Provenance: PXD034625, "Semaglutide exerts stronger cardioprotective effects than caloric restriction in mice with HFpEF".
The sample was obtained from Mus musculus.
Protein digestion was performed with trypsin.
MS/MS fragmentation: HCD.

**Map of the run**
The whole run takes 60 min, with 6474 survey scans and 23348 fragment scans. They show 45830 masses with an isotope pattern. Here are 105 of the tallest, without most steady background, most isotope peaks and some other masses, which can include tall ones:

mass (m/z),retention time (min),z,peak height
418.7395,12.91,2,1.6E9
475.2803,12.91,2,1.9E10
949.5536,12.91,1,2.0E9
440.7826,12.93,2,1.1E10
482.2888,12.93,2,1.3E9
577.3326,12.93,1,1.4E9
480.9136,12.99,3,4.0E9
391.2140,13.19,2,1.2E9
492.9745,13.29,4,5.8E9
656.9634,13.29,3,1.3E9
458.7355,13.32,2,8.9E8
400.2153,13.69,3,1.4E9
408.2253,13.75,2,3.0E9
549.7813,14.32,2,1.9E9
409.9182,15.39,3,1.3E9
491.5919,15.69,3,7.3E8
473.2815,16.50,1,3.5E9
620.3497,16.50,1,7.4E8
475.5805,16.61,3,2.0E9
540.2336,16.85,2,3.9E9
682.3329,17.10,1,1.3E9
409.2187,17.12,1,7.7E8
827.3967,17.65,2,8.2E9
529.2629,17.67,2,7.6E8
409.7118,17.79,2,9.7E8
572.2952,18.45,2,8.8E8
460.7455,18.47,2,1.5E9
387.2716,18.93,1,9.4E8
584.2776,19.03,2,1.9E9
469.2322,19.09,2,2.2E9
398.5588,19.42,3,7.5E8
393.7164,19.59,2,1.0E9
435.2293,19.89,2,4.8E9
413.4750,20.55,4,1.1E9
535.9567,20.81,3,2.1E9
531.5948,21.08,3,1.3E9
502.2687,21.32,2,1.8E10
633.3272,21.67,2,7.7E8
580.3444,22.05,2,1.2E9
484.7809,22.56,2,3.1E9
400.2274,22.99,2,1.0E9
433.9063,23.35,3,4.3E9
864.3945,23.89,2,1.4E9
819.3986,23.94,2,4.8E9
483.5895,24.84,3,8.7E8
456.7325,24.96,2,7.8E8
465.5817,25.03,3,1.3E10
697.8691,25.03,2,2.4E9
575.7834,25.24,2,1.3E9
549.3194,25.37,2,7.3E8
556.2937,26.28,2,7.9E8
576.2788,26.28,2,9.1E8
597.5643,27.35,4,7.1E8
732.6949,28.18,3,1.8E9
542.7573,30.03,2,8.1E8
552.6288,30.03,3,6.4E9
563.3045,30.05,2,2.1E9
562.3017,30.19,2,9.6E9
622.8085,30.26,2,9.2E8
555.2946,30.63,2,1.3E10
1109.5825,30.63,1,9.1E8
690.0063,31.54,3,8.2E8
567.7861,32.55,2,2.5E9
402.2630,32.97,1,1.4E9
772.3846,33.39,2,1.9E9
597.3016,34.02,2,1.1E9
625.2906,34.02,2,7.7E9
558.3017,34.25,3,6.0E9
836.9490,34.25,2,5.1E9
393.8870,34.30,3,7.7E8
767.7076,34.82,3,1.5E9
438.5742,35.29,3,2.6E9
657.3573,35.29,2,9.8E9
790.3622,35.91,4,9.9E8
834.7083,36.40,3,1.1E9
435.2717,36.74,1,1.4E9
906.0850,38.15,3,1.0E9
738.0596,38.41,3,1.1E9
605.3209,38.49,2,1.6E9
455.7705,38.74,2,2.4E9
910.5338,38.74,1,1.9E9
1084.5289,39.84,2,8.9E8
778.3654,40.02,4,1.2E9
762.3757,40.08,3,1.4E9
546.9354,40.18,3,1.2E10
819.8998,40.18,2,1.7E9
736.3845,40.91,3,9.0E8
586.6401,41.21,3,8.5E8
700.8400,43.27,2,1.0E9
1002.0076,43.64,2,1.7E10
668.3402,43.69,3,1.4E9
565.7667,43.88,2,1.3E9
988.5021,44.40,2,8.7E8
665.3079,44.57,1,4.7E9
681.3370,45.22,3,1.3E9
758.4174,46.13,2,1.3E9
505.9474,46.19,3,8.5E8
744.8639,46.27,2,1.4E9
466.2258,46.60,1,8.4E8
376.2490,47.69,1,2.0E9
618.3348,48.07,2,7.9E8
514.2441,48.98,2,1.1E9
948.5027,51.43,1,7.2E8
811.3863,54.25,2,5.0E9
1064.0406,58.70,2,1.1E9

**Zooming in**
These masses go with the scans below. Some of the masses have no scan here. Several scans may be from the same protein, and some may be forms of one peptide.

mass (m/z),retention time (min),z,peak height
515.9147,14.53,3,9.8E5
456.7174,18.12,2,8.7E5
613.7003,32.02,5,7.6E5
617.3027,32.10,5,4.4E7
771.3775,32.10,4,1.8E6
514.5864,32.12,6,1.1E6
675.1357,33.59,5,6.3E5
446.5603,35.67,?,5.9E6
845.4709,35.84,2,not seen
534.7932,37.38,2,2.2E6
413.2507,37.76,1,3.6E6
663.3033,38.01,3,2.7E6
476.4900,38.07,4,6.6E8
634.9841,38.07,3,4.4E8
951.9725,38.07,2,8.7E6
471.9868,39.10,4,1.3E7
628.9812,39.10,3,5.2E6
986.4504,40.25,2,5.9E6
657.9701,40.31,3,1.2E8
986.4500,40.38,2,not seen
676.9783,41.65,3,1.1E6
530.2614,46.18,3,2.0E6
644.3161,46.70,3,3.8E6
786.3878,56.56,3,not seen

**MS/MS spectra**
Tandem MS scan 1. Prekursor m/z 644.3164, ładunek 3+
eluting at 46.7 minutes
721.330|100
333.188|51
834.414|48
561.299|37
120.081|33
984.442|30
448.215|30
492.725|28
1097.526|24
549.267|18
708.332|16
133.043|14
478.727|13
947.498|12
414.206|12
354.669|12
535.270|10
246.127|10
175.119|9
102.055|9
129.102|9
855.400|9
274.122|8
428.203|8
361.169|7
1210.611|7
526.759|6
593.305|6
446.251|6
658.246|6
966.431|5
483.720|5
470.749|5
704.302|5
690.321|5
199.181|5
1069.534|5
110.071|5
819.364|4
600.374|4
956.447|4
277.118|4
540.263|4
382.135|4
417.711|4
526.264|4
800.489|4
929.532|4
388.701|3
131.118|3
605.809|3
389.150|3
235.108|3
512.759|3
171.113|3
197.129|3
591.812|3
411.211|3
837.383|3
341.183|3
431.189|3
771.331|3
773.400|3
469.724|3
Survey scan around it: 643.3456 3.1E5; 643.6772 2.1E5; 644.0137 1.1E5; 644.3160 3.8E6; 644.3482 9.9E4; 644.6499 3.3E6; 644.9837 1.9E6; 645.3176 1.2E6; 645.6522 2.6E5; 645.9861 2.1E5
Candidate sequences: {"GLK[+27.9949]HEDFELLC[+57.0215]LDGTR": "favoured", "[+27.9949]-GLKHEDFELLC[+57.0215]LDGTR": "outside chance"}
Positional isomers that this scan does not fully resolve.
Source protein: Inhibitor of carbonic anhydrase (Inhca, Q9DBD0)
Annotated peaks (best match): 102.055 (imm(E)), 110.071 (imm(H)), 120.081 (imm(F)), 133.043 (imm(C(cam))), 171.113 (b2), 175.119 (y1), 246.127 (internal LC[+57.0215]-CO), 274.122 (internal LC[+57.0215]), 277.118 (internal FE), 333.188 (y3), 354.669 (b6(2+)), 361.169 (y6(2+)), 382.135 (internal HED), 389.150 (internal C[+57.0215]LD), 417.711 (y7(2+)), 428.203 (b7(2+)), 431.189 (y4-NH3), 446.251 (b4-H2O), 448.215 (y4), 483.720 (b8-H2O(2+)), 492.725 (b8(2+)), 540.263 (b9-H2O(2+)), 549.267 (b9(2+)), 561.299 (y5), 593.305 (b5), 605.809 (b10(2+)), 690.321 (b6-H2O), 704.302 (y6-NH3), 708.332 (b6), 721.330 (y6), 834.414 (y7), 837.383 (b7-H2O), 855.400 (b7), 947.498 (y8), 956.447 (a8), 966.431 (b8-H2O), 984.442 (b8), 1069.534 (a9), 1097.526 (b9), 1210.611 (b10)

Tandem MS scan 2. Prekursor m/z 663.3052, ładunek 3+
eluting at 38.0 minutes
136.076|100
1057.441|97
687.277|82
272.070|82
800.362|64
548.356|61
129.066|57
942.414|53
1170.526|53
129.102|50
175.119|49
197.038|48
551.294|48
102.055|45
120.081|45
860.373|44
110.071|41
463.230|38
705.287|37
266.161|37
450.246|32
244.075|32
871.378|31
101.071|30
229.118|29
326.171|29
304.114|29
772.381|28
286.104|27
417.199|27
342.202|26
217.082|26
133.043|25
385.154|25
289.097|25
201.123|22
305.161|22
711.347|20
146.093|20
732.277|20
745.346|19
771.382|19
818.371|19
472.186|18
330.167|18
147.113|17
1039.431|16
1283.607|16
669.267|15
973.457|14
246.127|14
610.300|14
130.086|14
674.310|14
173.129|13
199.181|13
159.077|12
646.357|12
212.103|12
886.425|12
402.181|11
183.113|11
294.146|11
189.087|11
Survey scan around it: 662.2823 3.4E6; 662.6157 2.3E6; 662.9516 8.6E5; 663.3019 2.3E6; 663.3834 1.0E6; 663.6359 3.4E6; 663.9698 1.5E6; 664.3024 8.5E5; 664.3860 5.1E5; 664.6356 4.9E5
Candidate sequences: not identified

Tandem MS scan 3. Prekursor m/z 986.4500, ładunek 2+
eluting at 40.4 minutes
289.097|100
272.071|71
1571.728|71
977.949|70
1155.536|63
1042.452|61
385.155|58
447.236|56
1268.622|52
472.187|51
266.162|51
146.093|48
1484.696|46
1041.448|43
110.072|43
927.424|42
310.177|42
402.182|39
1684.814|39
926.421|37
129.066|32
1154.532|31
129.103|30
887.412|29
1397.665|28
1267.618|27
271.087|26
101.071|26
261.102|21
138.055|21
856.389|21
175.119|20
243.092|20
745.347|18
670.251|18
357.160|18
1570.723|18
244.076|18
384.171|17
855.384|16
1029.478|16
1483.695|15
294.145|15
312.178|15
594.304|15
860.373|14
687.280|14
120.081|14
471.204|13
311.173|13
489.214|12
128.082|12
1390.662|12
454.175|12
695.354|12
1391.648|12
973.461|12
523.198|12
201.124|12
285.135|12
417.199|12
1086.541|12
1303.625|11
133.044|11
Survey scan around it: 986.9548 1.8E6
Candidate sequences: {"QC[+57.0215]LSSELLDAC[+57.0215]TFHKY": "secure"}
Source protein: Inhibitor of carbonic anhydrase (Inhca, Q9DBD0)
Annotated peaks: 101.071 (a1), 110.072 (imm(H)), 120.081 (imm(F)), 133.044 (imm(C(cam))), 201.124 (internal LS), 261.102 (a2), 266.162 (internal HK), 271.087 (b2-H2O), 272.071 (b2-NH3), 285.135 (internal FH), 289.097 (b2), 310.177 (y2), 384.171 (b3-H2O), 385.155 (b3-NH3), 402.182 (b3), 417.199 (internal LSSE), 447.236 (y3), 471.204 (b4-H2O), 472.187 (b4-NH3), 489.214 (b4), 594.304 (y4), 687.280 (b6-H2O), 695.354 (y5), 855.384 (y6), 926.421 (y7), 927.424 (y7 iso1), 1041.448 (y8), 1154.532 (y9), 1267.618 (y10), 1483.695 (y12), 1570.723 (y13)

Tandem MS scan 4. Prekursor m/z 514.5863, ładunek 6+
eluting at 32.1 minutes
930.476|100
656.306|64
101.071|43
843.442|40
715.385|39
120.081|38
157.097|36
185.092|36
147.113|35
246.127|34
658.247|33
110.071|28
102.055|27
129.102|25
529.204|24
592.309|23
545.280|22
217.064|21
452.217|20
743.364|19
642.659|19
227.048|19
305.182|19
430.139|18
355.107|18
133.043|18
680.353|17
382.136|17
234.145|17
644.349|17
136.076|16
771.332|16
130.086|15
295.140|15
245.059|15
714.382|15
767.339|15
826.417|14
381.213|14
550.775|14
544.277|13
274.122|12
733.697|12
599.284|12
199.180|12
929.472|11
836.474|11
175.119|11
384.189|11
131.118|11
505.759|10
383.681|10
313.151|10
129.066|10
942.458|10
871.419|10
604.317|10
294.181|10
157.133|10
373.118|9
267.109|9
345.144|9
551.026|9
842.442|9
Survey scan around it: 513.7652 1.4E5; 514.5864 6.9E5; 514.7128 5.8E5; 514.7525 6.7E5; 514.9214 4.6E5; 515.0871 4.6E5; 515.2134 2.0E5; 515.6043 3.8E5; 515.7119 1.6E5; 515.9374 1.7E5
Candidate sequences: {"HEDFELLC[+57.0215]LDGTRKPVTEAQSC[+57.0215]HLAR": "secure"}
Source protein: Inhibitor of carbonic anhydrase (Inhca, Q9DBD0)
Annotated peaks: 101.071 (imm(Q)), 102.055 (imm(E)), 110.071 (imm(H)), 120.081 (imm(F)), 133.043 (imm(C(cam))), 175.119 (y1), 267.109 (b2), 382.136 (b3), 529.204 (b4), 604.317 (y16(3+)), 642.659 (y17(3+)), 658.247 (b5), 680.353 (y18(3+)), 733.697 (y19(3+)), 743.364 (y6), 771.332 (b6), 871.419 (y7), 942.458 (y8)

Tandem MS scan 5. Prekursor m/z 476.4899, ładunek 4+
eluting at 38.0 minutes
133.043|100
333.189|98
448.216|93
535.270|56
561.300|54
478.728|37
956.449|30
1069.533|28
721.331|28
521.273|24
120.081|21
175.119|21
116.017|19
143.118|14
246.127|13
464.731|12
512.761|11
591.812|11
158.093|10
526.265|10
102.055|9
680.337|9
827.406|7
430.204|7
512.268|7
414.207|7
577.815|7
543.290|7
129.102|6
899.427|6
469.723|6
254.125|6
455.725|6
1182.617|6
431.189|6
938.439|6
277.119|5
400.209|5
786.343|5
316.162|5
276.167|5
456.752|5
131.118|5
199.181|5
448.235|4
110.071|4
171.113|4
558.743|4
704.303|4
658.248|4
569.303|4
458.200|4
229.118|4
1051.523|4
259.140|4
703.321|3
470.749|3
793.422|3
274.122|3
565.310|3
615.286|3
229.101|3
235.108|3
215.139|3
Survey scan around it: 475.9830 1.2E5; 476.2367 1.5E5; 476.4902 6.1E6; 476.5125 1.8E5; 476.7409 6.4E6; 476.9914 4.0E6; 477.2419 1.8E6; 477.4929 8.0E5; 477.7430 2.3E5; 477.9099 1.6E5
Candidate sequences: {"GLKHEDFELLC[+57.0215]LDGTR": "secure"}
Source protein: Inhibitor of carbonic anhydrase (Inhca, Q9DBD0)
Annotated peaks: 102.055 (imm(E)), 110.071 (imm(H)), 120.081 (imm(F)), 133.043 (imm(C(cam))), 143.118 (a2), 158.093 (y1-NH3), 171.113 (b2), 175.119 (y1), 229.118 (internal LD), 246.127 (internal LC[+57.0215]-CO), 259.140 (y2-NH3), 274.122 (internal LC[+57.0215]), 276.167 (y2), 277.119 (internal FE), 316.162 (y3-NH3), 333.189 (y3), 414.207 (b7(2+)), 430.204 (y4-H2O), 431.189 (y4-NH3), 448.216 (y4), 469.723 (b8-H2O(2+)), 478.728 (b8(2+)), 526.265 (b9-H2O(2+)), 535.270 (b9(2+)), 543.290 (y5-H2O), 561.300 (y5), 565.310 (b5), 591.812 (b10(2+)), 680.337 (b6), 703.321 (y6-H2O), 704.303 (y6-NH3), 721.331 (y6), 827.406 (b7), 938.439 (b8-H2O), 956.449 (b8), 1051.523 (b9-H2O), 1069.533 (b9), 1182.617 (b10)

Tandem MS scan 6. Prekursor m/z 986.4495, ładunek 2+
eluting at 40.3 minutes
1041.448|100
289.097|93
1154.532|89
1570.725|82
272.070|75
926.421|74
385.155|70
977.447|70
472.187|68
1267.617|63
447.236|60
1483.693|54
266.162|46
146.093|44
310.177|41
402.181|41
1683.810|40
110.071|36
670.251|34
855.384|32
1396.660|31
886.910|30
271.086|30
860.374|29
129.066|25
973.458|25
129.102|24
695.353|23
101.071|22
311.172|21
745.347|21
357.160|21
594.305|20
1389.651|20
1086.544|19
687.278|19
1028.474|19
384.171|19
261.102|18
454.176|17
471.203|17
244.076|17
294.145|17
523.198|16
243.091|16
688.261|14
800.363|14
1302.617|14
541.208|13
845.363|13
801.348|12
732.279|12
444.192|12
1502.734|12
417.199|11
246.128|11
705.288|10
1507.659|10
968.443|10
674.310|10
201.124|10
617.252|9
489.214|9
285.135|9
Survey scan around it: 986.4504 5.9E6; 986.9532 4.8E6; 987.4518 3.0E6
The same precursor as scan 3 and at about the same time. The peaks in common include scan 3's y5, y6, y7, y8, y9, y10, y12 and y13.
Candidate sequences: {"QC[+57.0215]LSSELLDAC[+57.0215]TFHKY": "secure"}
Source protein: Inhibitor of carbonic anhydrase (Inhca, Q9DBD0)
Annotated peaks: 101.071 (a1), 110.071 (imm(H)), 201.124 (internal LS), 261.102 (a2), 266.162 (internal HK), 271.086 (b2-H2O), 272.070 (b2-NH3), 285.135 (internal FH), 289.097 (b2), 310.177 (y2), 384.171 (b3-H2O), 385.155 (b3-NH3), 402.181 (b3), 417.199 (internal LSSE), 447.236 (y3), 471.203 (b4-H2O), 472.187 (b4-NH3), 489.214 (b4), 594.305 (y4), 687.278 (b6-H2O), 688.261 (b6-NH3), 695.353 (y5), 705.288 (b6), 800.363 (b7-H2O), 801.348 (b7-NH3), 855.384 (y6), 886.910 (b15-H2O(2+)), 926.421 (y7), 977.447 (parent-H2O(2+)), 1028.474 (b9-H2O), 1041.448 (y8), 1154.532 (y9), 1267.617 (y10), 1396.660 (y11), 1483.693 (y12), 1507.659 (b13-H2O), 1570.725 (y13), 1683.810 (y14)

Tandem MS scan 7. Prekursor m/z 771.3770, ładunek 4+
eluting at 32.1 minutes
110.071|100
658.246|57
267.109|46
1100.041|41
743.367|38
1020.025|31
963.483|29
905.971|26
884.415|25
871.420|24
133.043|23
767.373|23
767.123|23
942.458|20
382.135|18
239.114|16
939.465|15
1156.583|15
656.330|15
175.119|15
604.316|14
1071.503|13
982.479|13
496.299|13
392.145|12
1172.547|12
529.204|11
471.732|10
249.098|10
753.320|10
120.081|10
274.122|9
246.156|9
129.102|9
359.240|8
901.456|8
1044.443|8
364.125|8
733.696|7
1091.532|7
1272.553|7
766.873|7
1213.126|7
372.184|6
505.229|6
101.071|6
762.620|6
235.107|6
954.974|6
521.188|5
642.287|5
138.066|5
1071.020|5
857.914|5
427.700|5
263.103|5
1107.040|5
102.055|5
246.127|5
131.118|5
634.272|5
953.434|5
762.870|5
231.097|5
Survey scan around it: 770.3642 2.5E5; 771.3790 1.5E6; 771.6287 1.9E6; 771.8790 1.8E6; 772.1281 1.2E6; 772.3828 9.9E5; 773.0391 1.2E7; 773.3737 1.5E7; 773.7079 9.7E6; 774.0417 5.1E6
Same neutral mass as scan 4, at another charge and at about the same time. The peaks in common include scan 4's b4, b5, y1, y6, y7, y8, y16(3+) and y19(3+).
Candidate sequences: {"HEDFELLC[+57.0215]LDGTRKPVTEAQSC[+57.0215]HLAR": "secure"}
Source protein: Inhibitor of carbonic anhydrase (Inhca, Q9DBD0)
Annotated peaks: 101.071 (imm(Q)), 102.055 (imm(E)), 110.071 (imm(H)), 120.081 (imm(F)), 133.043 (imm(C(cam))), 175.119 (y1), 231.097 (internal TE), 235.107 (internal DF-CO), 239.114 (a2), 246.127 (internal LC[+57.0215]-CO), 246.156 (y2), 249.098 (b2-H2O), 263.103 (internal DF), 267.109 (b2), 274.122 (internal LC[+57.0215]), 359.240 (y3), 364.125 (b3-H2O), 372.184 (y6(2+)), 382.135 (b3), 392.145 (internal EDF), 427.700 (y7-NH3(2+)), 471.732 (y8(2+)), 496.299 (y4), 505.229 (internal DFEL), 521.188 (internal EDFE), 529.204 (b4), 604.316 (y16(3+)), 656.330 (y5), 658.246 (b5), 733.696 (y19(3+)), 743.367 (y6), 753.320 (b6-H2O), 766.873 (parent-H2O(4+)), 767.123 (parent-NH3(4+)), 767.373 (parent-NH3(4+) iso1), 857.914 (b14(2+)), 871.420 (y7), 884.415 (b7), 905.971 (y16(2+)), 939.465 (y24(3+)), 942.458 (y8), 954.974 (y17-NH3(2+)), 963.483 (y17(2+)), 982.479 (y25(3+)), 1020.025 (y18(2+)), 1044.443 (b8), 1071.020 (b18(2+)), 1071.503 (y9), 1091.532 (y19-NH3(2+)), 1100.041 (y19(2+)), 1156.583 (y20(2+)), 1172.547 (y10), 1213.126 (y21(2+)), 1272.553 (b10)

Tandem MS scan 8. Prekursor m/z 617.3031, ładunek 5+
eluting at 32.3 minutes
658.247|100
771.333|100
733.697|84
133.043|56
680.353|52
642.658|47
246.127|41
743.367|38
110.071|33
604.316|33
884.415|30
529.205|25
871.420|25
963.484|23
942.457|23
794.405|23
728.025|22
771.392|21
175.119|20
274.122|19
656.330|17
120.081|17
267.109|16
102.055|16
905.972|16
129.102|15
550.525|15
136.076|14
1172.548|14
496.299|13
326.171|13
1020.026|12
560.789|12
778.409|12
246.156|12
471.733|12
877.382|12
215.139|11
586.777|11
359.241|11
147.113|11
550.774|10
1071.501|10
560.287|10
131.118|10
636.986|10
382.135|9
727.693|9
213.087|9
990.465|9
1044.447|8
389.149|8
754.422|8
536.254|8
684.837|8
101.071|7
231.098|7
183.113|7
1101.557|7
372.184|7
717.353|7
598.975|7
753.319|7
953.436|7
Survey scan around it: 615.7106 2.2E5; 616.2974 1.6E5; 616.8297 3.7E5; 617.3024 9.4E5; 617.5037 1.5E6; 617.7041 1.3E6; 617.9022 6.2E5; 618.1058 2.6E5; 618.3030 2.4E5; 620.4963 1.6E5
Same neutral mass as scan 7, at another charge and at about the same time. Shared peaks include scan 7's y8(2+), y9, y10, y16(2+), y16(3+), y17(2+), y18(2+) and y19(3+).
Candidate sequences: {"HEDFELLC[+57.0215]LDGTRKPVTEAQSC[+57.0215]HLAR": "secure"}
Source protein: Inhibitor of carbonic anhydrase (Inhca, Q9DBD0)
Annotated peaks: 101.071 (imm(Q)), 102.055 (imm(E)), 110.071 (imm(H)), 120.081 (imm(F)), 133.043 (imm(C(cam))), 175.119 (y1), 213.087 (internal TE-H2O), 231.098 (internal TE), 246.127 (internal LC[+57.0215]-CO), 246.156 (y2), 267.109 (b2), 274.122 (internal LC[+57.0215]), 359.241 (y3), 372.184 (y6(2+)), 382.135 (b3), 389.149 (internal C[+57.0215]LD), 471.733 (y8(2+)), 496.299 (y4), 529.205 (b4), 536.254 (y9(2+)), 586.777 (y10(2+)), 604.316 (y16(3+)), 642.658 (y17(3+)), 656.330 (y5), 658.247 (b5), 680.353 (y18(3+)), 684.837 (y12(2+)), 733.697 (y19(3+)), 743.367 (y6), 753.319 (b6-H2O), 771.333 (b6), 771.392 (y20(3+)), 871.420 (y7), 884.415 (b7), 905.972 (y16(2+)), 942.457 (y8), 963.484 (y17(2+)), 1020.026 (y18(2+)), 1044.447 (b8), 1071.501 (y9), 1172.548 (y10)

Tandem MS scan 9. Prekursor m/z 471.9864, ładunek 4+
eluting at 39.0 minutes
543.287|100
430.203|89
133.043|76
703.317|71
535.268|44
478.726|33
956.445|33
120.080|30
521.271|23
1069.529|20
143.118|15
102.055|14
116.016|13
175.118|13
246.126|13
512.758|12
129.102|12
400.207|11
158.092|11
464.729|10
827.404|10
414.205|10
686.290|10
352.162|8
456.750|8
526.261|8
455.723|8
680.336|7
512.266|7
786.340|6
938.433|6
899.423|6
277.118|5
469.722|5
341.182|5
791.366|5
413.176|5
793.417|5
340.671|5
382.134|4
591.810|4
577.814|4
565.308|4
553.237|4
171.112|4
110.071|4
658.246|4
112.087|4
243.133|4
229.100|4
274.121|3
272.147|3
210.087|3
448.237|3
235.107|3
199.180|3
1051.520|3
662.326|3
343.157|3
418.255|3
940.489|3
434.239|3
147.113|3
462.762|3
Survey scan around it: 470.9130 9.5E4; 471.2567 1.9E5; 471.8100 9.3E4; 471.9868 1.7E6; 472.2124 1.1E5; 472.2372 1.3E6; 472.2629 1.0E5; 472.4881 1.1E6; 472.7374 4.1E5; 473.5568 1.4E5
Compared with scan 5, this peptide measures about 18.01 Da lighter. The peaks in common include scan 5's b7, b7(2+), b8, b8(2+), b9, b9(2+), b10(2+) and y1. Shifted by that mass: scan 5's y4 to 430.203, y5 to 543.287, y6 to 703.317.
Candidate sequences: {"GLKHEDFELLC[+57.0215]LD[-18.0106]GTR": "favoured", "GLKHEDFELLC[+57.0215]LDGT[-18.0106]R": "outside chance"}
Positional isomers that this scan does not fully resolve.
Source protein: Inhibitor of carbonic anhydrase (Inhca, Q9DBD0)
Annotated peaks (best match): 102.055 (imm(E)), 110.071 (imm(H)), 112.087 (imm(R-NH3)), 120.080 (imm(F)), 133.043 (imm(C(cam))), 143.118 (a2), 158.092 (y1-NH3), 171.112 (b2), 175.118 (y1), 243.133 (internal EL), 246.126 (internal LC[+57.0215]-CO), 272.147 (y5(2+)), 274.121 (internal LC[+57.0215]), 277.118 (internal FE), 340.671 (b6(2+)), 343.157 (y6-H2O(2+)), 352.162 (y6(2+)), 382.134 (internal HED), 413.176 (y4-NH3), 414.205 (b7(2+)), 418.255 (b4-H2O), 430.203 (y4), 469.722 (b8-H2O(2+)), 478.726 (b8(2+)), 526.261 (y5-NH3), 535.268 (b9(2+)), 543.287 (y5), 565.308 (b5), 591.810 (b10(2+)), 662.326 (b6-H2O), 680.336 (b6), 686.290 (y6-NH3), 703.317 (y6), 827.404 (b7), 938.433 (b8-H2O), 956.445 (b8), 1051.520 (b9-H2O), 1069.529 (b9)

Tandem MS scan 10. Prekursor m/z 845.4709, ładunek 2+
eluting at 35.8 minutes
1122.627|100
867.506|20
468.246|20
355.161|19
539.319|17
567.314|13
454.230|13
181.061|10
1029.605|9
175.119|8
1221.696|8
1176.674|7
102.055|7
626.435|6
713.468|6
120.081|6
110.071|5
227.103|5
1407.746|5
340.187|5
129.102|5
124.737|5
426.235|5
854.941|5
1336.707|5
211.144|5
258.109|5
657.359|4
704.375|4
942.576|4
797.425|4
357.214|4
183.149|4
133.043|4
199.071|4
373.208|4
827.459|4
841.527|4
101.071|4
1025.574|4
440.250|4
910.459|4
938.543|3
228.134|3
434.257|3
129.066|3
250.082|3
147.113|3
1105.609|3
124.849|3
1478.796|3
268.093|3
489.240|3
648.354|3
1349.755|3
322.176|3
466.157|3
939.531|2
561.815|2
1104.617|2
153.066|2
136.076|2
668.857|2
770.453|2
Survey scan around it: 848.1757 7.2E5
Candidate sequences: {"LPEQVPSAPPQGVTLR as its M+1 isotope": "secure"}
Source protein: Roundabout homolog 4 (Robo4, Q8C310)
Annotated peaks: 101.071 (imm(Q)), 102.055 (imm(E)), 175.119 (y1), 183.149 (a2), 211.144 (b2), 227.103 (internal PE), 228.134 (internal QV), 258.109 (internal EQ), 322.176 (b3-H2O), 340.187 (b3), 355.161 (internal PEQ), 434.257 (y8(2+)), 440.250 (a4), 454.230 (internal PEQV), 468.246 (b4), 539.319 (a5), 561.815 (y11(2+)), 567.314 (b5), 770.453 (y7), 867.506 (y8), 938.543 (y9), 1025.574 (y10), 1104.617 (y11-H2O), 1105.609 (y11-NH3), 1122.627 (y11), 1221.696 (y12), 1349.755 (y13), 1478.796 (y14)

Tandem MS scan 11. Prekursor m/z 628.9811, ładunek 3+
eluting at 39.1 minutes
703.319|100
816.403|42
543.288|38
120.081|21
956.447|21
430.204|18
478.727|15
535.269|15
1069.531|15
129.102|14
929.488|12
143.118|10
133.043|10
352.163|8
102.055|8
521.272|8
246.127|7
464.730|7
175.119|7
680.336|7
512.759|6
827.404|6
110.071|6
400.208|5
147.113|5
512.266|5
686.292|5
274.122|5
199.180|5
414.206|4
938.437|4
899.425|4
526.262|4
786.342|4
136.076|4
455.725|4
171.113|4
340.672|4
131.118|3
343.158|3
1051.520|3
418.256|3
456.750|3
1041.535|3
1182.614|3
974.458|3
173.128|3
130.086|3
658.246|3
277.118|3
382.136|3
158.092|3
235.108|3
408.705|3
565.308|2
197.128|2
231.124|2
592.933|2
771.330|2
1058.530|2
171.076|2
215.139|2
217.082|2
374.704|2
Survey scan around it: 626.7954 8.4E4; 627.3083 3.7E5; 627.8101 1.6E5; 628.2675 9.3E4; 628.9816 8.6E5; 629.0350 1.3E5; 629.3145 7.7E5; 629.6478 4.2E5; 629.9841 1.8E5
Against scan 5, this peptide measures about 18.01 Da lighter. Shared peaks include scan 5's b7, b7(2+), b8, b8(2+), b9, b9(2+), b10 and y1. Moved by the same mass: scan 5's y4 to 430.204, y5 to 543.288, y6 to 703.319.
Candidate sequences: {"GLKHEDFELLC[+57.0215]LD[-18.0106]GTR": "favoured", "GLKHEDFELLC[+57.0215]LDGT[-18.0106]R": "outside chance"}
Positional isomers that this scan does not fully resolve.
Source protein: Inhibitor of carbonic anhydrase (Inhca, Q9DBD0)
Annotated peaks (best match): 102.055 (imm(E)), 110.071 (imm(H)), 120.081 (imm(F)), 133.043 (imm(C(cam))), 143.118 (a2), 158.092 (y1-NH3), 171.113 (b2), 175.119 (y1), 246.127 (internal LC[+57.0215]-CO), 274.122 (internal LC[+57.0215]), 277.118 (internal FE), 340.672 (b6(2+)), 343.158 (y6-H2O(2+)), 352.163 (y6(2+)), 382.136 (internal HED), 408.705 (y7(2+)), 414.206 (b7(2+)), 418.256 (b4-H2O), 430.204 (y4), 478.727 (b8(2+)), 526.262 (y5-NH3), 535.269 (b9(2+)), 543.288 (y5), 565.308 (b5), 680.336 (b6), 686.292 (y6-NH3), 703.319 (y6), 816.403 (y7), 827.404 (b7), 929.488 (y8), 938.437 (b8-H2O), 956.447 (b8), 1041.535 (a9), 1051.520 (b9-H2O), 1058.530 (y9), 1069.531 (b9), 1182.614 (b10)

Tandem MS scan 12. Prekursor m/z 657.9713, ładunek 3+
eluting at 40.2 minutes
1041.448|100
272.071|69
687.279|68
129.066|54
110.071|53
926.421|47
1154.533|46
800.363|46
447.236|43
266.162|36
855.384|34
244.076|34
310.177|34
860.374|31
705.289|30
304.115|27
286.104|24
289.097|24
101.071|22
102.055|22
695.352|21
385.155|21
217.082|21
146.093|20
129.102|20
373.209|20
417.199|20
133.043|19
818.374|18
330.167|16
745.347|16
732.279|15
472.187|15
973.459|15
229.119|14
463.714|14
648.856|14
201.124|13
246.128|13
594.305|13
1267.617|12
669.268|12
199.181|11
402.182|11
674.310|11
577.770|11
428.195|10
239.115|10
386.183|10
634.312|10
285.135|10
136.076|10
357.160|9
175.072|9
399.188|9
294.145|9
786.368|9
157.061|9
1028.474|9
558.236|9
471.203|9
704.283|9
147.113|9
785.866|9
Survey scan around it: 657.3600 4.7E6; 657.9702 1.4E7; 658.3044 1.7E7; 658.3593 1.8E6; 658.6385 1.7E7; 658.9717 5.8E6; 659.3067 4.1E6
Same neutral mass as scan 3, at another charge and at about the same time. The peaks in common include that scan's y3, y4, y5, y6, y7, y8, y9 and y10.
Candidate sequences: {"QC[+57.0215]LSSELLDAC[+57.0215]TFHKY": "secure"}
Source protein: Inhibitor of carbonic anhydrase (Inhca, Q9DBD0)
Annotated peaks: 101.071 (a1), 102.055 (imm(E)), 110.071 (imm(H)), 133.043 (imm(C(cam))), 136.076 (imm(Y)), 157.061 (internal SS-H2O), 175.072 (internal SS), 201.124 (internal LS), 217.082 (internal SE), 229.119 (internal LD), 266.162 (internal HK), 272.071 (b2-NH3), 285.135 (internal FH), 286.104 (internal SSE-H2O), 289.097 (b2), 304.115 (internal SSE), 310.177 (y2), 330.167 (internal SEL), 385.155 (b3-NH3), 386.183 (internal TFH), 402.182 (b3), 417.199 (internal LSSE), 428.195 (y6(2+)), 447.236 (y3), 463.714 (y7(2+)), 471.203 (b4-H2O), 472.187 (b4-NH3), 558.236 (b5-H2O), 577.770 (y9(2+)), 594.305 (y4), 634.312 (y10(2+)), 687.279 (b6-H2O), 695.352 (y5), 705.289 (b6), 785.866 (y13(2+)), 786.368 (y13(2+) iso1), 800.363 (b7-H2O), 818.374 (b7), 855.384 (y6), 926.421 (y7), 1028.474 (b9-H2O), 1041.448 (y8), 1154.533 (y9), 1267.617 (y10)

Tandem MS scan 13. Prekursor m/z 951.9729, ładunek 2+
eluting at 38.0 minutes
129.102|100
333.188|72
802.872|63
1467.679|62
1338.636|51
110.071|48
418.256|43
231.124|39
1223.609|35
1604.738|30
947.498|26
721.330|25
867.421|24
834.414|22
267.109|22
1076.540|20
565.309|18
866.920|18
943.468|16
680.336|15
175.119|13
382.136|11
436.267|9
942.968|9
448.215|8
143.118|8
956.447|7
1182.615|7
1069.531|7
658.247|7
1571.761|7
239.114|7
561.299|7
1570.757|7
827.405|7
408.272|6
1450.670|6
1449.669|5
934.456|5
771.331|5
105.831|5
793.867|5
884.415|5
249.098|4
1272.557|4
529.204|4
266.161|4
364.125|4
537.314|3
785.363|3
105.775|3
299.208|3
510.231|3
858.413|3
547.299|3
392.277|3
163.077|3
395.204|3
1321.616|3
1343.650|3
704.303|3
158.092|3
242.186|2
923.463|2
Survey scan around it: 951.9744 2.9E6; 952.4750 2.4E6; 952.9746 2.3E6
The same neutral mass as scan 5, at another charge and at about the same time. Shared peaks include scan 5's b8, b9, b10, y1, y3, y4, y5 and y6.
Candidate sequences: {"GLKHEDFELLC[+57.0215]LDGTR": "secure"}
Source protein: Inhibitor of carbonic anhydrase (Inhca, Q9DBD0)
Annotated peaks: 110.071 (imm(H)), 143.118 (a2), 158.092 (y1-NH3), 175.119 (y1), 239.114 (internal HE-CO), 242.186 (internal LK), 249.098 (internal HE-H2O), 266.161 (internal KH), 267.109 (internal HE), 299.208 (b3), 333.188 (y3), 364.125 (internal HED-H2O), 382.136 (internal HED), 395.204 (internal KHE), 408.272 (a4), 418.256 (b4-H2O), 436.267 (b4), 448.215 (y4), 510.231 (internal KHED), 529.204 (internal HEDF), 537.314 (a5), 547.299 (b5-H2O), 561.299 (y5), 565.309 (b5), 680.336 (b6), 704.303 (y6-NH3), 721.330 (y6), 793.867 (y13-H2O(2+)), 802.872 (y13(2+)), 827.405 (b7), 834.414 (y7), 858.413 (y14-NH3(2+)), 866.920 (y14(2+)), 867.421 (y14(2+) iso1), 923.463 (y15(2+)), 942.968 (parent-H2O(2+)), 943.468 (parent-NH3(2+)), 947.498 (y8), 956.447 (b8), 1069.531 (b9), 1076.540 (y9), 1182.615 (b10), 1223.609 (y10), 1321.616 (y11-NH3), 1338.636 (y11), 1449.669 (y12-H2O), 1450.670 (y12-H2O iso1), 1467.679 (y12), 1570.757 (b13), 1571.761 (b13 iso1), 1604.738 (y13)

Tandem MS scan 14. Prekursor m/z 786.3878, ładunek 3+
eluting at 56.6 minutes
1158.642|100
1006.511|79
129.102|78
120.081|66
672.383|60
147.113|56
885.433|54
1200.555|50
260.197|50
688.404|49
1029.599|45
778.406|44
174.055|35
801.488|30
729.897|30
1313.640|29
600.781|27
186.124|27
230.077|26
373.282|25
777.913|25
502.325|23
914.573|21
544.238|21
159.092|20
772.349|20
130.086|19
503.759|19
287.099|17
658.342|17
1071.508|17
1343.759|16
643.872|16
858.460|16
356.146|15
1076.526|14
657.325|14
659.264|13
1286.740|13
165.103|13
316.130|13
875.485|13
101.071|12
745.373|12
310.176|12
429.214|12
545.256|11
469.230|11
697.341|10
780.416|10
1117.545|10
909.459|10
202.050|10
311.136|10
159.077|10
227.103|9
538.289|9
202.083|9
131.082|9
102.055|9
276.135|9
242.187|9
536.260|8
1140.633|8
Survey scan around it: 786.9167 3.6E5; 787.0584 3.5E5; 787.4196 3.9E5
Candidate sequences: {"SAEKEISLW[+31.9898]FQPEELVEYK": "probable"}
Source protein: Nucleoside diphosphate kinase A (Nme1, P15532)
Annotated peaks: 101.071 (imm(Q)), 102.055 (imm(E)), 120.081 (imm(F)), 129.102 (y1-H2O), 130.086 (y1-NH3), 131.082 (a2), 147.113 (y1), 159.077 (b2), 159.092 (imm(W)), 310.176 (y2), 356.146 (internal PEE), 469.230 (internal PEEL), 503.759 (y8(2+)), 538.289 (y4), 545.256 (b5), 658.342 (b6), 697.341 (internal PEELVE), 745.373 (b7), 780.416 (y6), 858.460 (b8), 909.459 (y7), 1006.511 (y8), 1076.526 (b9), 1117.545 (y9-NH3)

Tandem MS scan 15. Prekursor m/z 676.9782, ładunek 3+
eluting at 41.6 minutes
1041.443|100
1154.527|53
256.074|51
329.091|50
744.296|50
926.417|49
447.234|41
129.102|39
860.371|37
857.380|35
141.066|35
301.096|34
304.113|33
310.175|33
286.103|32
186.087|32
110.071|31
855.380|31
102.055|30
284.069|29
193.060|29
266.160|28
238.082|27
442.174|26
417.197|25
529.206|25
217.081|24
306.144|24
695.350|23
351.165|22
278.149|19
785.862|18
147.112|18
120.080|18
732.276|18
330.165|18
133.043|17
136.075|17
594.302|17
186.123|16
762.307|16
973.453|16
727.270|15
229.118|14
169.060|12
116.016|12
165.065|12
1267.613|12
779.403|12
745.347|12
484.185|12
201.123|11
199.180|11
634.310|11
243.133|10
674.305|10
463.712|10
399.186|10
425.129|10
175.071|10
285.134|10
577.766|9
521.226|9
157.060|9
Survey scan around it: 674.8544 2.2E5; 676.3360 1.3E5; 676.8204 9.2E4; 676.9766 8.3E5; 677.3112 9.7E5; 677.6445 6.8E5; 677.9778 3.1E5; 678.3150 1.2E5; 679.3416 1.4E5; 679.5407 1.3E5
Against scan 12, the neutral mass is about 57.02 Da heavier. Recurring here: that scan's y7, y7(2+), y8, y9, y9(2+), y10, y10(2+) and y13(2+). Shifted by that mass: that scan's b6 to 762.307.
Candidate sequences: {"[+57.0215]-QC[+57.0215]LSSELLDAC[+57.0215]TFHKY": "favoured"}
Source protein: Inhibitor of carbonic anhydrase (Inhca, Q9DBD0), if the peptide is right
Annotated peaks: 102.055 (imm(E)), 110.071 (imm(H)), 120.080 (imm(F)), 133.043 (imm(C(cam))), 136.075 (imm(Y)), 157.060 (internal SS-H2O), 175.071 (internal SS), 186.087 (b1), 201.123 (internal LS), 217.081 (internal SE), 229.118 (internal LD), 243.133 (internal EL), 266.160 (internal HK), 285.134 (internal FH), 286.103 (internal SSE-H2O), 304.113 (internal SSE), 310.175 (y2), 329.091 (b2-NH3), 330.165 (internal SEL), 417.197 (internal LSSE), 442.174 (b3-NH3), 447.234 (y3), 463.712 (y7(2+)), 521.226 (y8(2+)), 529.206 (b4-NH3), 577.766 (y9(2+)), 594.302 (y4), 634.310 (y10(2+)), 695.350 (y5), 744.296 (b6-H2O), 762.307 (b6), 785.862 (y13(2+)), 855.380 (y6), 857.380 (b7-H2O), 860.371 (b14(2+)), 926.417 (y7), 1041.443 (y8), 1154.527 (y9), 1267.613 (y10)

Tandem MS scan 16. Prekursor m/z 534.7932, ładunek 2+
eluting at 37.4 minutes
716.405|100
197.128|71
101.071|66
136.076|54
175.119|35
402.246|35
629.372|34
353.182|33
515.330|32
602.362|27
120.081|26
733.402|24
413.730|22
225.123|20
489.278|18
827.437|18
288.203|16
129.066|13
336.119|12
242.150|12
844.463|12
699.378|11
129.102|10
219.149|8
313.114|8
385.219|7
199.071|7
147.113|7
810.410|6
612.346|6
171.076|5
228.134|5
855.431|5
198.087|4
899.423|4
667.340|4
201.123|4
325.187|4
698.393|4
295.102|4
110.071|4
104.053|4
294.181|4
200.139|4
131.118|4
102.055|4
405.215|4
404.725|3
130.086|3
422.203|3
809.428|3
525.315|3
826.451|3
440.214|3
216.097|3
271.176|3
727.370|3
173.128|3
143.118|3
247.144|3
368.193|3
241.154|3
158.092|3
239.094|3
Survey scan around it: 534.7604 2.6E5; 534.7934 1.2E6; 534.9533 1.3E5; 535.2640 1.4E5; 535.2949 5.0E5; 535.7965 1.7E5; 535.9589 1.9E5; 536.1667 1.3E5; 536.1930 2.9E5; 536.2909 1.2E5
Candidate sequences: {"[-17.0265]-QIQSNLNIR": "secure"}
Source protein: Lymphocyte antigen 86 (Ly86, O88188)
Annotated peaks: 101.071 (imm(Q)), 158.092 (y1-NH3), 175.119 (y1), 197.128 (a2), 198.087 (internal QS-H2O), 200.139 (internal NL-CO), 216.097 (internal QS), 225.123 (b2), 228.134 (internal NL), 242.150 (internal IQ), 271.176 (y2-NH3), 288.203 (y2), 325.187 (a3), 353.182 (b3), 385.219 (y3-NH3), 402.246 (y3), 413.730 (y7-H2O(2+)), 422.203 (b4-H2O), 440.214 (b4), 515.330 (y4), 612.346 (y5-NH3), 629.372 (y5), 667.340 (b6), 698.393 (y6-H2O), 699.378 (y6-NH3), 716.405 (y6), 826.451 (y7-H2O), 827.437 (y7-NH3), 844.463 (y7)
Apparently also in the isolation window: DGYMLSLNR/2 at m/z 534.76, with 336.119 (b3), 489.278 (y4), 602.362 (y5), 733.402 (y6)

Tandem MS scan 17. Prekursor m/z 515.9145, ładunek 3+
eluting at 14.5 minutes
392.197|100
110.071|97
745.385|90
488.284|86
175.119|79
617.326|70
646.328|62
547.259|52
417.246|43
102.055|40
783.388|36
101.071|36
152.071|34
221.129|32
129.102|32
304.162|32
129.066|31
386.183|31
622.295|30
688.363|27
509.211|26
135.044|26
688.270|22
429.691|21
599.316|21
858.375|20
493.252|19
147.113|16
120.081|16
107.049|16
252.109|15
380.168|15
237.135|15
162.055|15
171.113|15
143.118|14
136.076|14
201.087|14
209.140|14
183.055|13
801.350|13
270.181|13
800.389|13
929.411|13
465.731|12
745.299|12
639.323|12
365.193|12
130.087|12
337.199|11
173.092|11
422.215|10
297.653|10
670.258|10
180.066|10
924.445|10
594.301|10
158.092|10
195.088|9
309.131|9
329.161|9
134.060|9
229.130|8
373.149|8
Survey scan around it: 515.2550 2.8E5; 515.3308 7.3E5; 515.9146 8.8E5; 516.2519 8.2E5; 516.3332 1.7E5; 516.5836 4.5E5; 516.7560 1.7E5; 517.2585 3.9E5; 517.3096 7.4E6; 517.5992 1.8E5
Candidate sequences: unknown

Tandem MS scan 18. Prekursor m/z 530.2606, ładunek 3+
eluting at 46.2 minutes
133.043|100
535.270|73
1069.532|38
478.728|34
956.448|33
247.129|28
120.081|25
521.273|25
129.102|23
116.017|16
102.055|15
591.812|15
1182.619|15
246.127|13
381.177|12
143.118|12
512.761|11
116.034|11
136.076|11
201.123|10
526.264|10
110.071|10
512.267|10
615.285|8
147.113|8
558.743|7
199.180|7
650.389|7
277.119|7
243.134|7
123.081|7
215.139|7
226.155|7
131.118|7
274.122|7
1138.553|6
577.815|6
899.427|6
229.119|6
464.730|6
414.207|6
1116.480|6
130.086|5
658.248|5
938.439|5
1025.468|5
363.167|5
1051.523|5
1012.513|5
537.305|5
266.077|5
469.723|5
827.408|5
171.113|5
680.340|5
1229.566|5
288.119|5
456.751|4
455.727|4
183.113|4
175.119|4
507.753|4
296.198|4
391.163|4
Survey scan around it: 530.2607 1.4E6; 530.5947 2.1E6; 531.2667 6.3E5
Compared with scan 5, the neutral mass is about 314.17 Da lighter. Shared peaks include scan 5's b7, b7(2+), b8, b8(2+), b9, b9(2+), b10 and b10(2+). Shifted by that mass: that scan's y5 to 247.129 (y2 here).
Candidate sequences: {"GLKHEDFELLC[+57.0215]LD": "secure"}
Source protein: Inhibitor of carbonic anhydrase (Inhca, Q9DBD0)
Annotated peaks: 102.055 (imm(E)), 110.071 (imm(H)), 116.034 (y1-H2O), 120.081 (imm(F)), 133.043 (imm(C(cam))), 143.118 (a2), 171.113 (b2), 215.139 (internal EL-CO), 229.119 (y2-H2O), 243.134 (internal EL), 246.127 (internal LC[+57.0215]-CO), 247.129 (y2), 274.122 (internal LC[+57.0215]), 277.119 (internal FE), 414.207 (b7(2+)), 469.723 (b8-H2O(2+)), 478.728 (b8(2+)), 526.264 (b9-H2O(2+)), 535.270 (b9(2+)), 591.812 (b10(2+)), 680.340 (b6), 827.408 (b7), 938.439 (b8-H2O), 956.448 (b8), 1051.523 (b9-H2O), 1069.532 (b9), 1182.619 (b10)

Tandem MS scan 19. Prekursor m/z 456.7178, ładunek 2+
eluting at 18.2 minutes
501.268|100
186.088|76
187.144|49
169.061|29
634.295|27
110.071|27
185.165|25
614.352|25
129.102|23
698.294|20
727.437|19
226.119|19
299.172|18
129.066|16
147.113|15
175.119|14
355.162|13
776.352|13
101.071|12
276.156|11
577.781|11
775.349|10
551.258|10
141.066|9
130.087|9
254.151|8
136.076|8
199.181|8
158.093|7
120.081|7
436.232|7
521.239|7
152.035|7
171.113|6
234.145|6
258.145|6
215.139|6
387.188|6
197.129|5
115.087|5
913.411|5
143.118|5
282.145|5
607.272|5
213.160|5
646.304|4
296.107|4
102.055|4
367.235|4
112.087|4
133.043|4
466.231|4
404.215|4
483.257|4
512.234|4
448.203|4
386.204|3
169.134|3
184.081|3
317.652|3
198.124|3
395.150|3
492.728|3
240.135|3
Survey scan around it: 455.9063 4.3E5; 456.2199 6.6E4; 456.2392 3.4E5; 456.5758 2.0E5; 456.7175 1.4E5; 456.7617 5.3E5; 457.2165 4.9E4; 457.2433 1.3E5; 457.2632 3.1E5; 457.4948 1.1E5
Candidate sequences: {"TLM[+15.9949]DNFR": "favoured"}
Source protein: Inhibitor of carbonic anhydrase (Inhca, Q9DBD0), if the peptide is right
Annotated peaks: 112.087 (imm(R-NH3)), 120.081 (imm(F)), 158.093 (y1-NH3), 175.119 (y1), 187.144 (a2), 197.129 (b2-H2O), 215.139 (b2), 436.232 (y3), 448.203 (parent-NH3(2+)), 551.258 (y4), 634.295 (y5-CH4SO), 698.294 (y5)

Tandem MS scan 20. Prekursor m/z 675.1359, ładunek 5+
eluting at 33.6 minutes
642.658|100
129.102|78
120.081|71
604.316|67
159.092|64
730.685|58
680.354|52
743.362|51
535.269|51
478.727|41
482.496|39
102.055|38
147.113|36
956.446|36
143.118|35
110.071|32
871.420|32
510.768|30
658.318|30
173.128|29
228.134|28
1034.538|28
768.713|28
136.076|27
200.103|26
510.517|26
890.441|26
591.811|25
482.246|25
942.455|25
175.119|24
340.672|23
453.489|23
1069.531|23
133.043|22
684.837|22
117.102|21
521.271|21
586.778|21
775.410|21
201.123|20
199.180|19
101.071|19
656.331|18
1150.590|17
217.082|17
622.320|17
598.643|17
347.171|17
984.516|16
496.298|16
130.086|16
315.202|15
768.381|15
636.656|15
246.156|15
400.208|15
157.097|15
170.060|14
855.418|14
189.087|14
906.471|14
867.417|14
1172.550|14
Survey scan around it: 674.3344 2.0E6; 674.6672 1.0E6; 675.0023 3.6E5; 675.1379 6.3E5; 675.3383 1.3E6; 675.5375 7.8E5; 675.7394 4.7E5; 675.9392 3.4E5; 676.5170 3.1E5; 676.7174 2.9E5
Compared with scan 8, the neutral mass is about 289.16 Da heavier. Shared peaks include that scan's y7, y8, y10, y10(2+), y12(2+), y16(3+), y17(3+) and y18(3+).
Candidate sequences: {"GLKHEDFELLC[+47.9847]LDGTRKPVTEAQSC[+57.0215]HLAR": "favoured"}
Source protein: Inhibitor of carbonic anhydrase (Inhca, Q9DBD0), if the peptide is right
Annotated peaks: 101.071 (imm(Q)), 102.055 (imm(E)), 110.071 (imm(H)), 120.081 (imm(F)), 133.043 (imm(C(cam))), 143.118 (a2), 173.128 (internal VT-CO), 175.119 (y1), 200.103 (internal AQ), 201.123 (internal VT), 246.156 (y2), 340.672 (b6(2+)), 478.727 (b8(2+)), 496.298 (y4), 535.269 (b9(2+)), 586.778 (y10(2+)), 591.811 (b10(2+)), 604.316 (y16(3+)), 642.658 (y17(3+)), 656.331 (y5), 680.354 (y18(3+)), 684.837 (y12(2+)), 730.685 (y19(3+)), 743.362 (y6), 768.381 (y20(3+)), 768.713 (y20(3+) iso1), 871.420 (y7), 942.455 (y8), 956.446 (b8), 1069.531 (b9), 1172.550 (y10)

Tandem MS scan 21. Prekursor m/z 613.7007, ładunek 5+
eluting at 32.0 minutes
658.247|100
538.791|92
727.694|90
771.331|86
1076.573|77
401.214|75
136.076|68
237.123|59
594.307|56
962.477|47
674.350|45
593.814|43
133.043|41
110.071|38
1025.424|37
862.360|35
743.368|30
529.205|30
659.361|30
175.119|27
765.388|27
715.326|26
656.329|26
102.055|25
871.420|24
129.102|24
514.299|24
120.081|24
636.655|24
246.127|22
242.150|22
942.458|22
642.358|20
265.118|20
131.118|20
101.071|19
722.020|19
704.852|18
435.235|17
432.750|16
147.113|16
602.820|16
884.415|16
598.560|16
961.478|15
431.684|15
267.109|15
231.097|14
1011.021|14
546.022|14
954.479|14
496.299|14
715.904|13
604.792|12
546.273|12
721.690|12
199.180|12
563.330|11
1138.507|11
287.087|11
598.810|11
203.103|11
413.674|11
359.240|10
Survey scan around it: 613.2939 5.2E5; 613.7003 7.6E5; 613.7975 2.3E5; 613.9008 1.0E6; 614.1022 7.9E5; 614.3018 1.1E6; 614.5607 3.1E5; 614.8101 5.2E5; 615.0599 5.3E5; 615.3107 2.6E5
Candidate sequences: {"HEDFELLC[+57.0215]LD[-18.0106]GTRKPVTEAQSC[+57.0215]HLAR": "outside chance", "HEDFELLC[+57.0215]LDGTRKPVT[-18.0106]EAQSC[+57.0215]HLAR": "outside chance", "HEDFELLC[+57.0215]LDGT[-18.0106]RKPVTEAQSC[+57.0215]HLAR": "outside chance", "HEDFELLC[+57.0215]LDGTRKPVTE[-18.0106]AQSC[+57.0215]HLAR": "outside chance"}
Positional isomers that this scan does not fully resolve.
Source protein: Inhibitor of carbonic anhydrase (Inhca, Q9DBD0)
Annotated peaks (best match): 101.071 (imm(Q)), 102.055 (imm(E)), 110.071 (imm(H)), 120.081 (imm(F)), 133.043 (imm(C(cam))), 175.119 (y1), 267.109 (b2), 359.240 (y3), 496.299 (y4), 529.205 (b4), 636.655 (y17(3+)), 656.329 (y5), 658.247 (b5), 674.350 (y18(3+)), 727.694 (y19(3+)), 743.368 (y6), 765.388 (y20(3+)), 771.331 (b6), 871.420 (y7), 884.415 (b7), 942.458 (y8), 954.479 (y17(2+)), 1011.021 (y18(2+))

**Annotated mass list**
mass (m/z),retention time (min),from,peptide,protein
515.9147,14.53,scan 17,unknown,-
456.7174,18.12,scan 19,TLM[+15.9949]DNFR (uncertain),"Inhca, if the peptide is right"
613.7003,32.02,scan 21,HEDFELLC[+57.0215]LD[-18.0106]GTRKPVTEAQSC[+57.0215]HLAR (site uncertain),Inhca
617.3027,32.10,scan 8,HEDFELLC[+57.0215]LDGTRKPVTEAQSC[+57.0215]HLAR,Inhca
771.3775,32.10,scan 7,HEDFELLC[+57.0215]LDGTRKPVTEAQSC[+57.0215]HLAR,Inhca
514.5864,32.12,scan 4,HEDFELLC[+57.0215]LDGTRKPVTEAQSC[+57.0215]HLAR,Inhca
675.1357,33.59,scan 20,GLKHEDFELLC[+47.9847]LDGTRKPVTEAQSC[+57.0215]HLAR (uncertain),"Inhca, if the peptide is right"
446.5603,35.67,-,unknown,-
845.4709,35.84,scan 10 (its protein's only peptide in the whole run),LPEQVPSAPPQGVTLR as its M+1 isotope,Robo4 (rests on one peptide)
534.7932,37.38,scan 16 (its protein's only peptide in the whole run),[-17.0265]-QIQSNLNIR,Ly86 (rests on one peptide)
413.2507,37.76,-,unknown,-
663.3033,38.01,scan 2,unknown,-
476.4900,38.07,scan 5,GLKHEDFELLC[+57.0215]LDGTR,Inhca
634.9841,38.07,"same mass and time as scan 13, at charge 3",GLKHEDFELLC[+57.0215]LDGTR,Inhca
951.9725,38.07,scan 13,GLKHEDFELLC[+57.0215]LDGTR,Inhca
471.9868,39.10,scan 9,GLKHEDFELLC[+57.0215]LD[-18.0106]GTR (site uncertain),Inhca
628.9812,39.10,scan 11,GLKHEDFELLC[+57.0215]LD[-18.0106]GTR (site uncertain),Inhca
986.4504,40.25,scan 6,QC[+57.0215]LSSELLDAC[+57.0215]TFHKY,Inhca
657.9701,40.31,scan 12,QC[+57.0215]LSSELLDAC[+57.0215]TFHKY,Inhca
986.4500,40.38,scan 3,QC[+57.0215]LSSELLDAC[+57.0215]TFHKY,Inhca
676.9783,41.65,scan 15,[+57.0215]-QC[+57.0215]LSSELLDAC[+57.0215]TFHKY (uncertain),"Inhca, if the peptide is right"
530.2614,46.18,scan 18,GLKHEDFELLC[+57.0215]LD,Inhca
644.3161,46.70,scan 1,GLK[+27.9949]HEDFELLC[+57.0215]LDGTR (site uncertain),Inhca
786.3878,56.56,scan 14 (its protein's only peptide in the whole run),SAEKEISLW[+31.9898]FQPEELVEYK,Nme1 (rests on one peptide)

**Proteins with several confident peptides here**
- Scans 1, 3, 4, 5, 6, 7, 8, 9, 11, 12, 13, 18 and 21: 4 peptides of Inhibitor of carbonic anhydrase (Inhca, Q9DBD0). These scans cover residues 575-603 and 685-700 of its 700 residues. Scans 15, 19 and 20 may belong here too.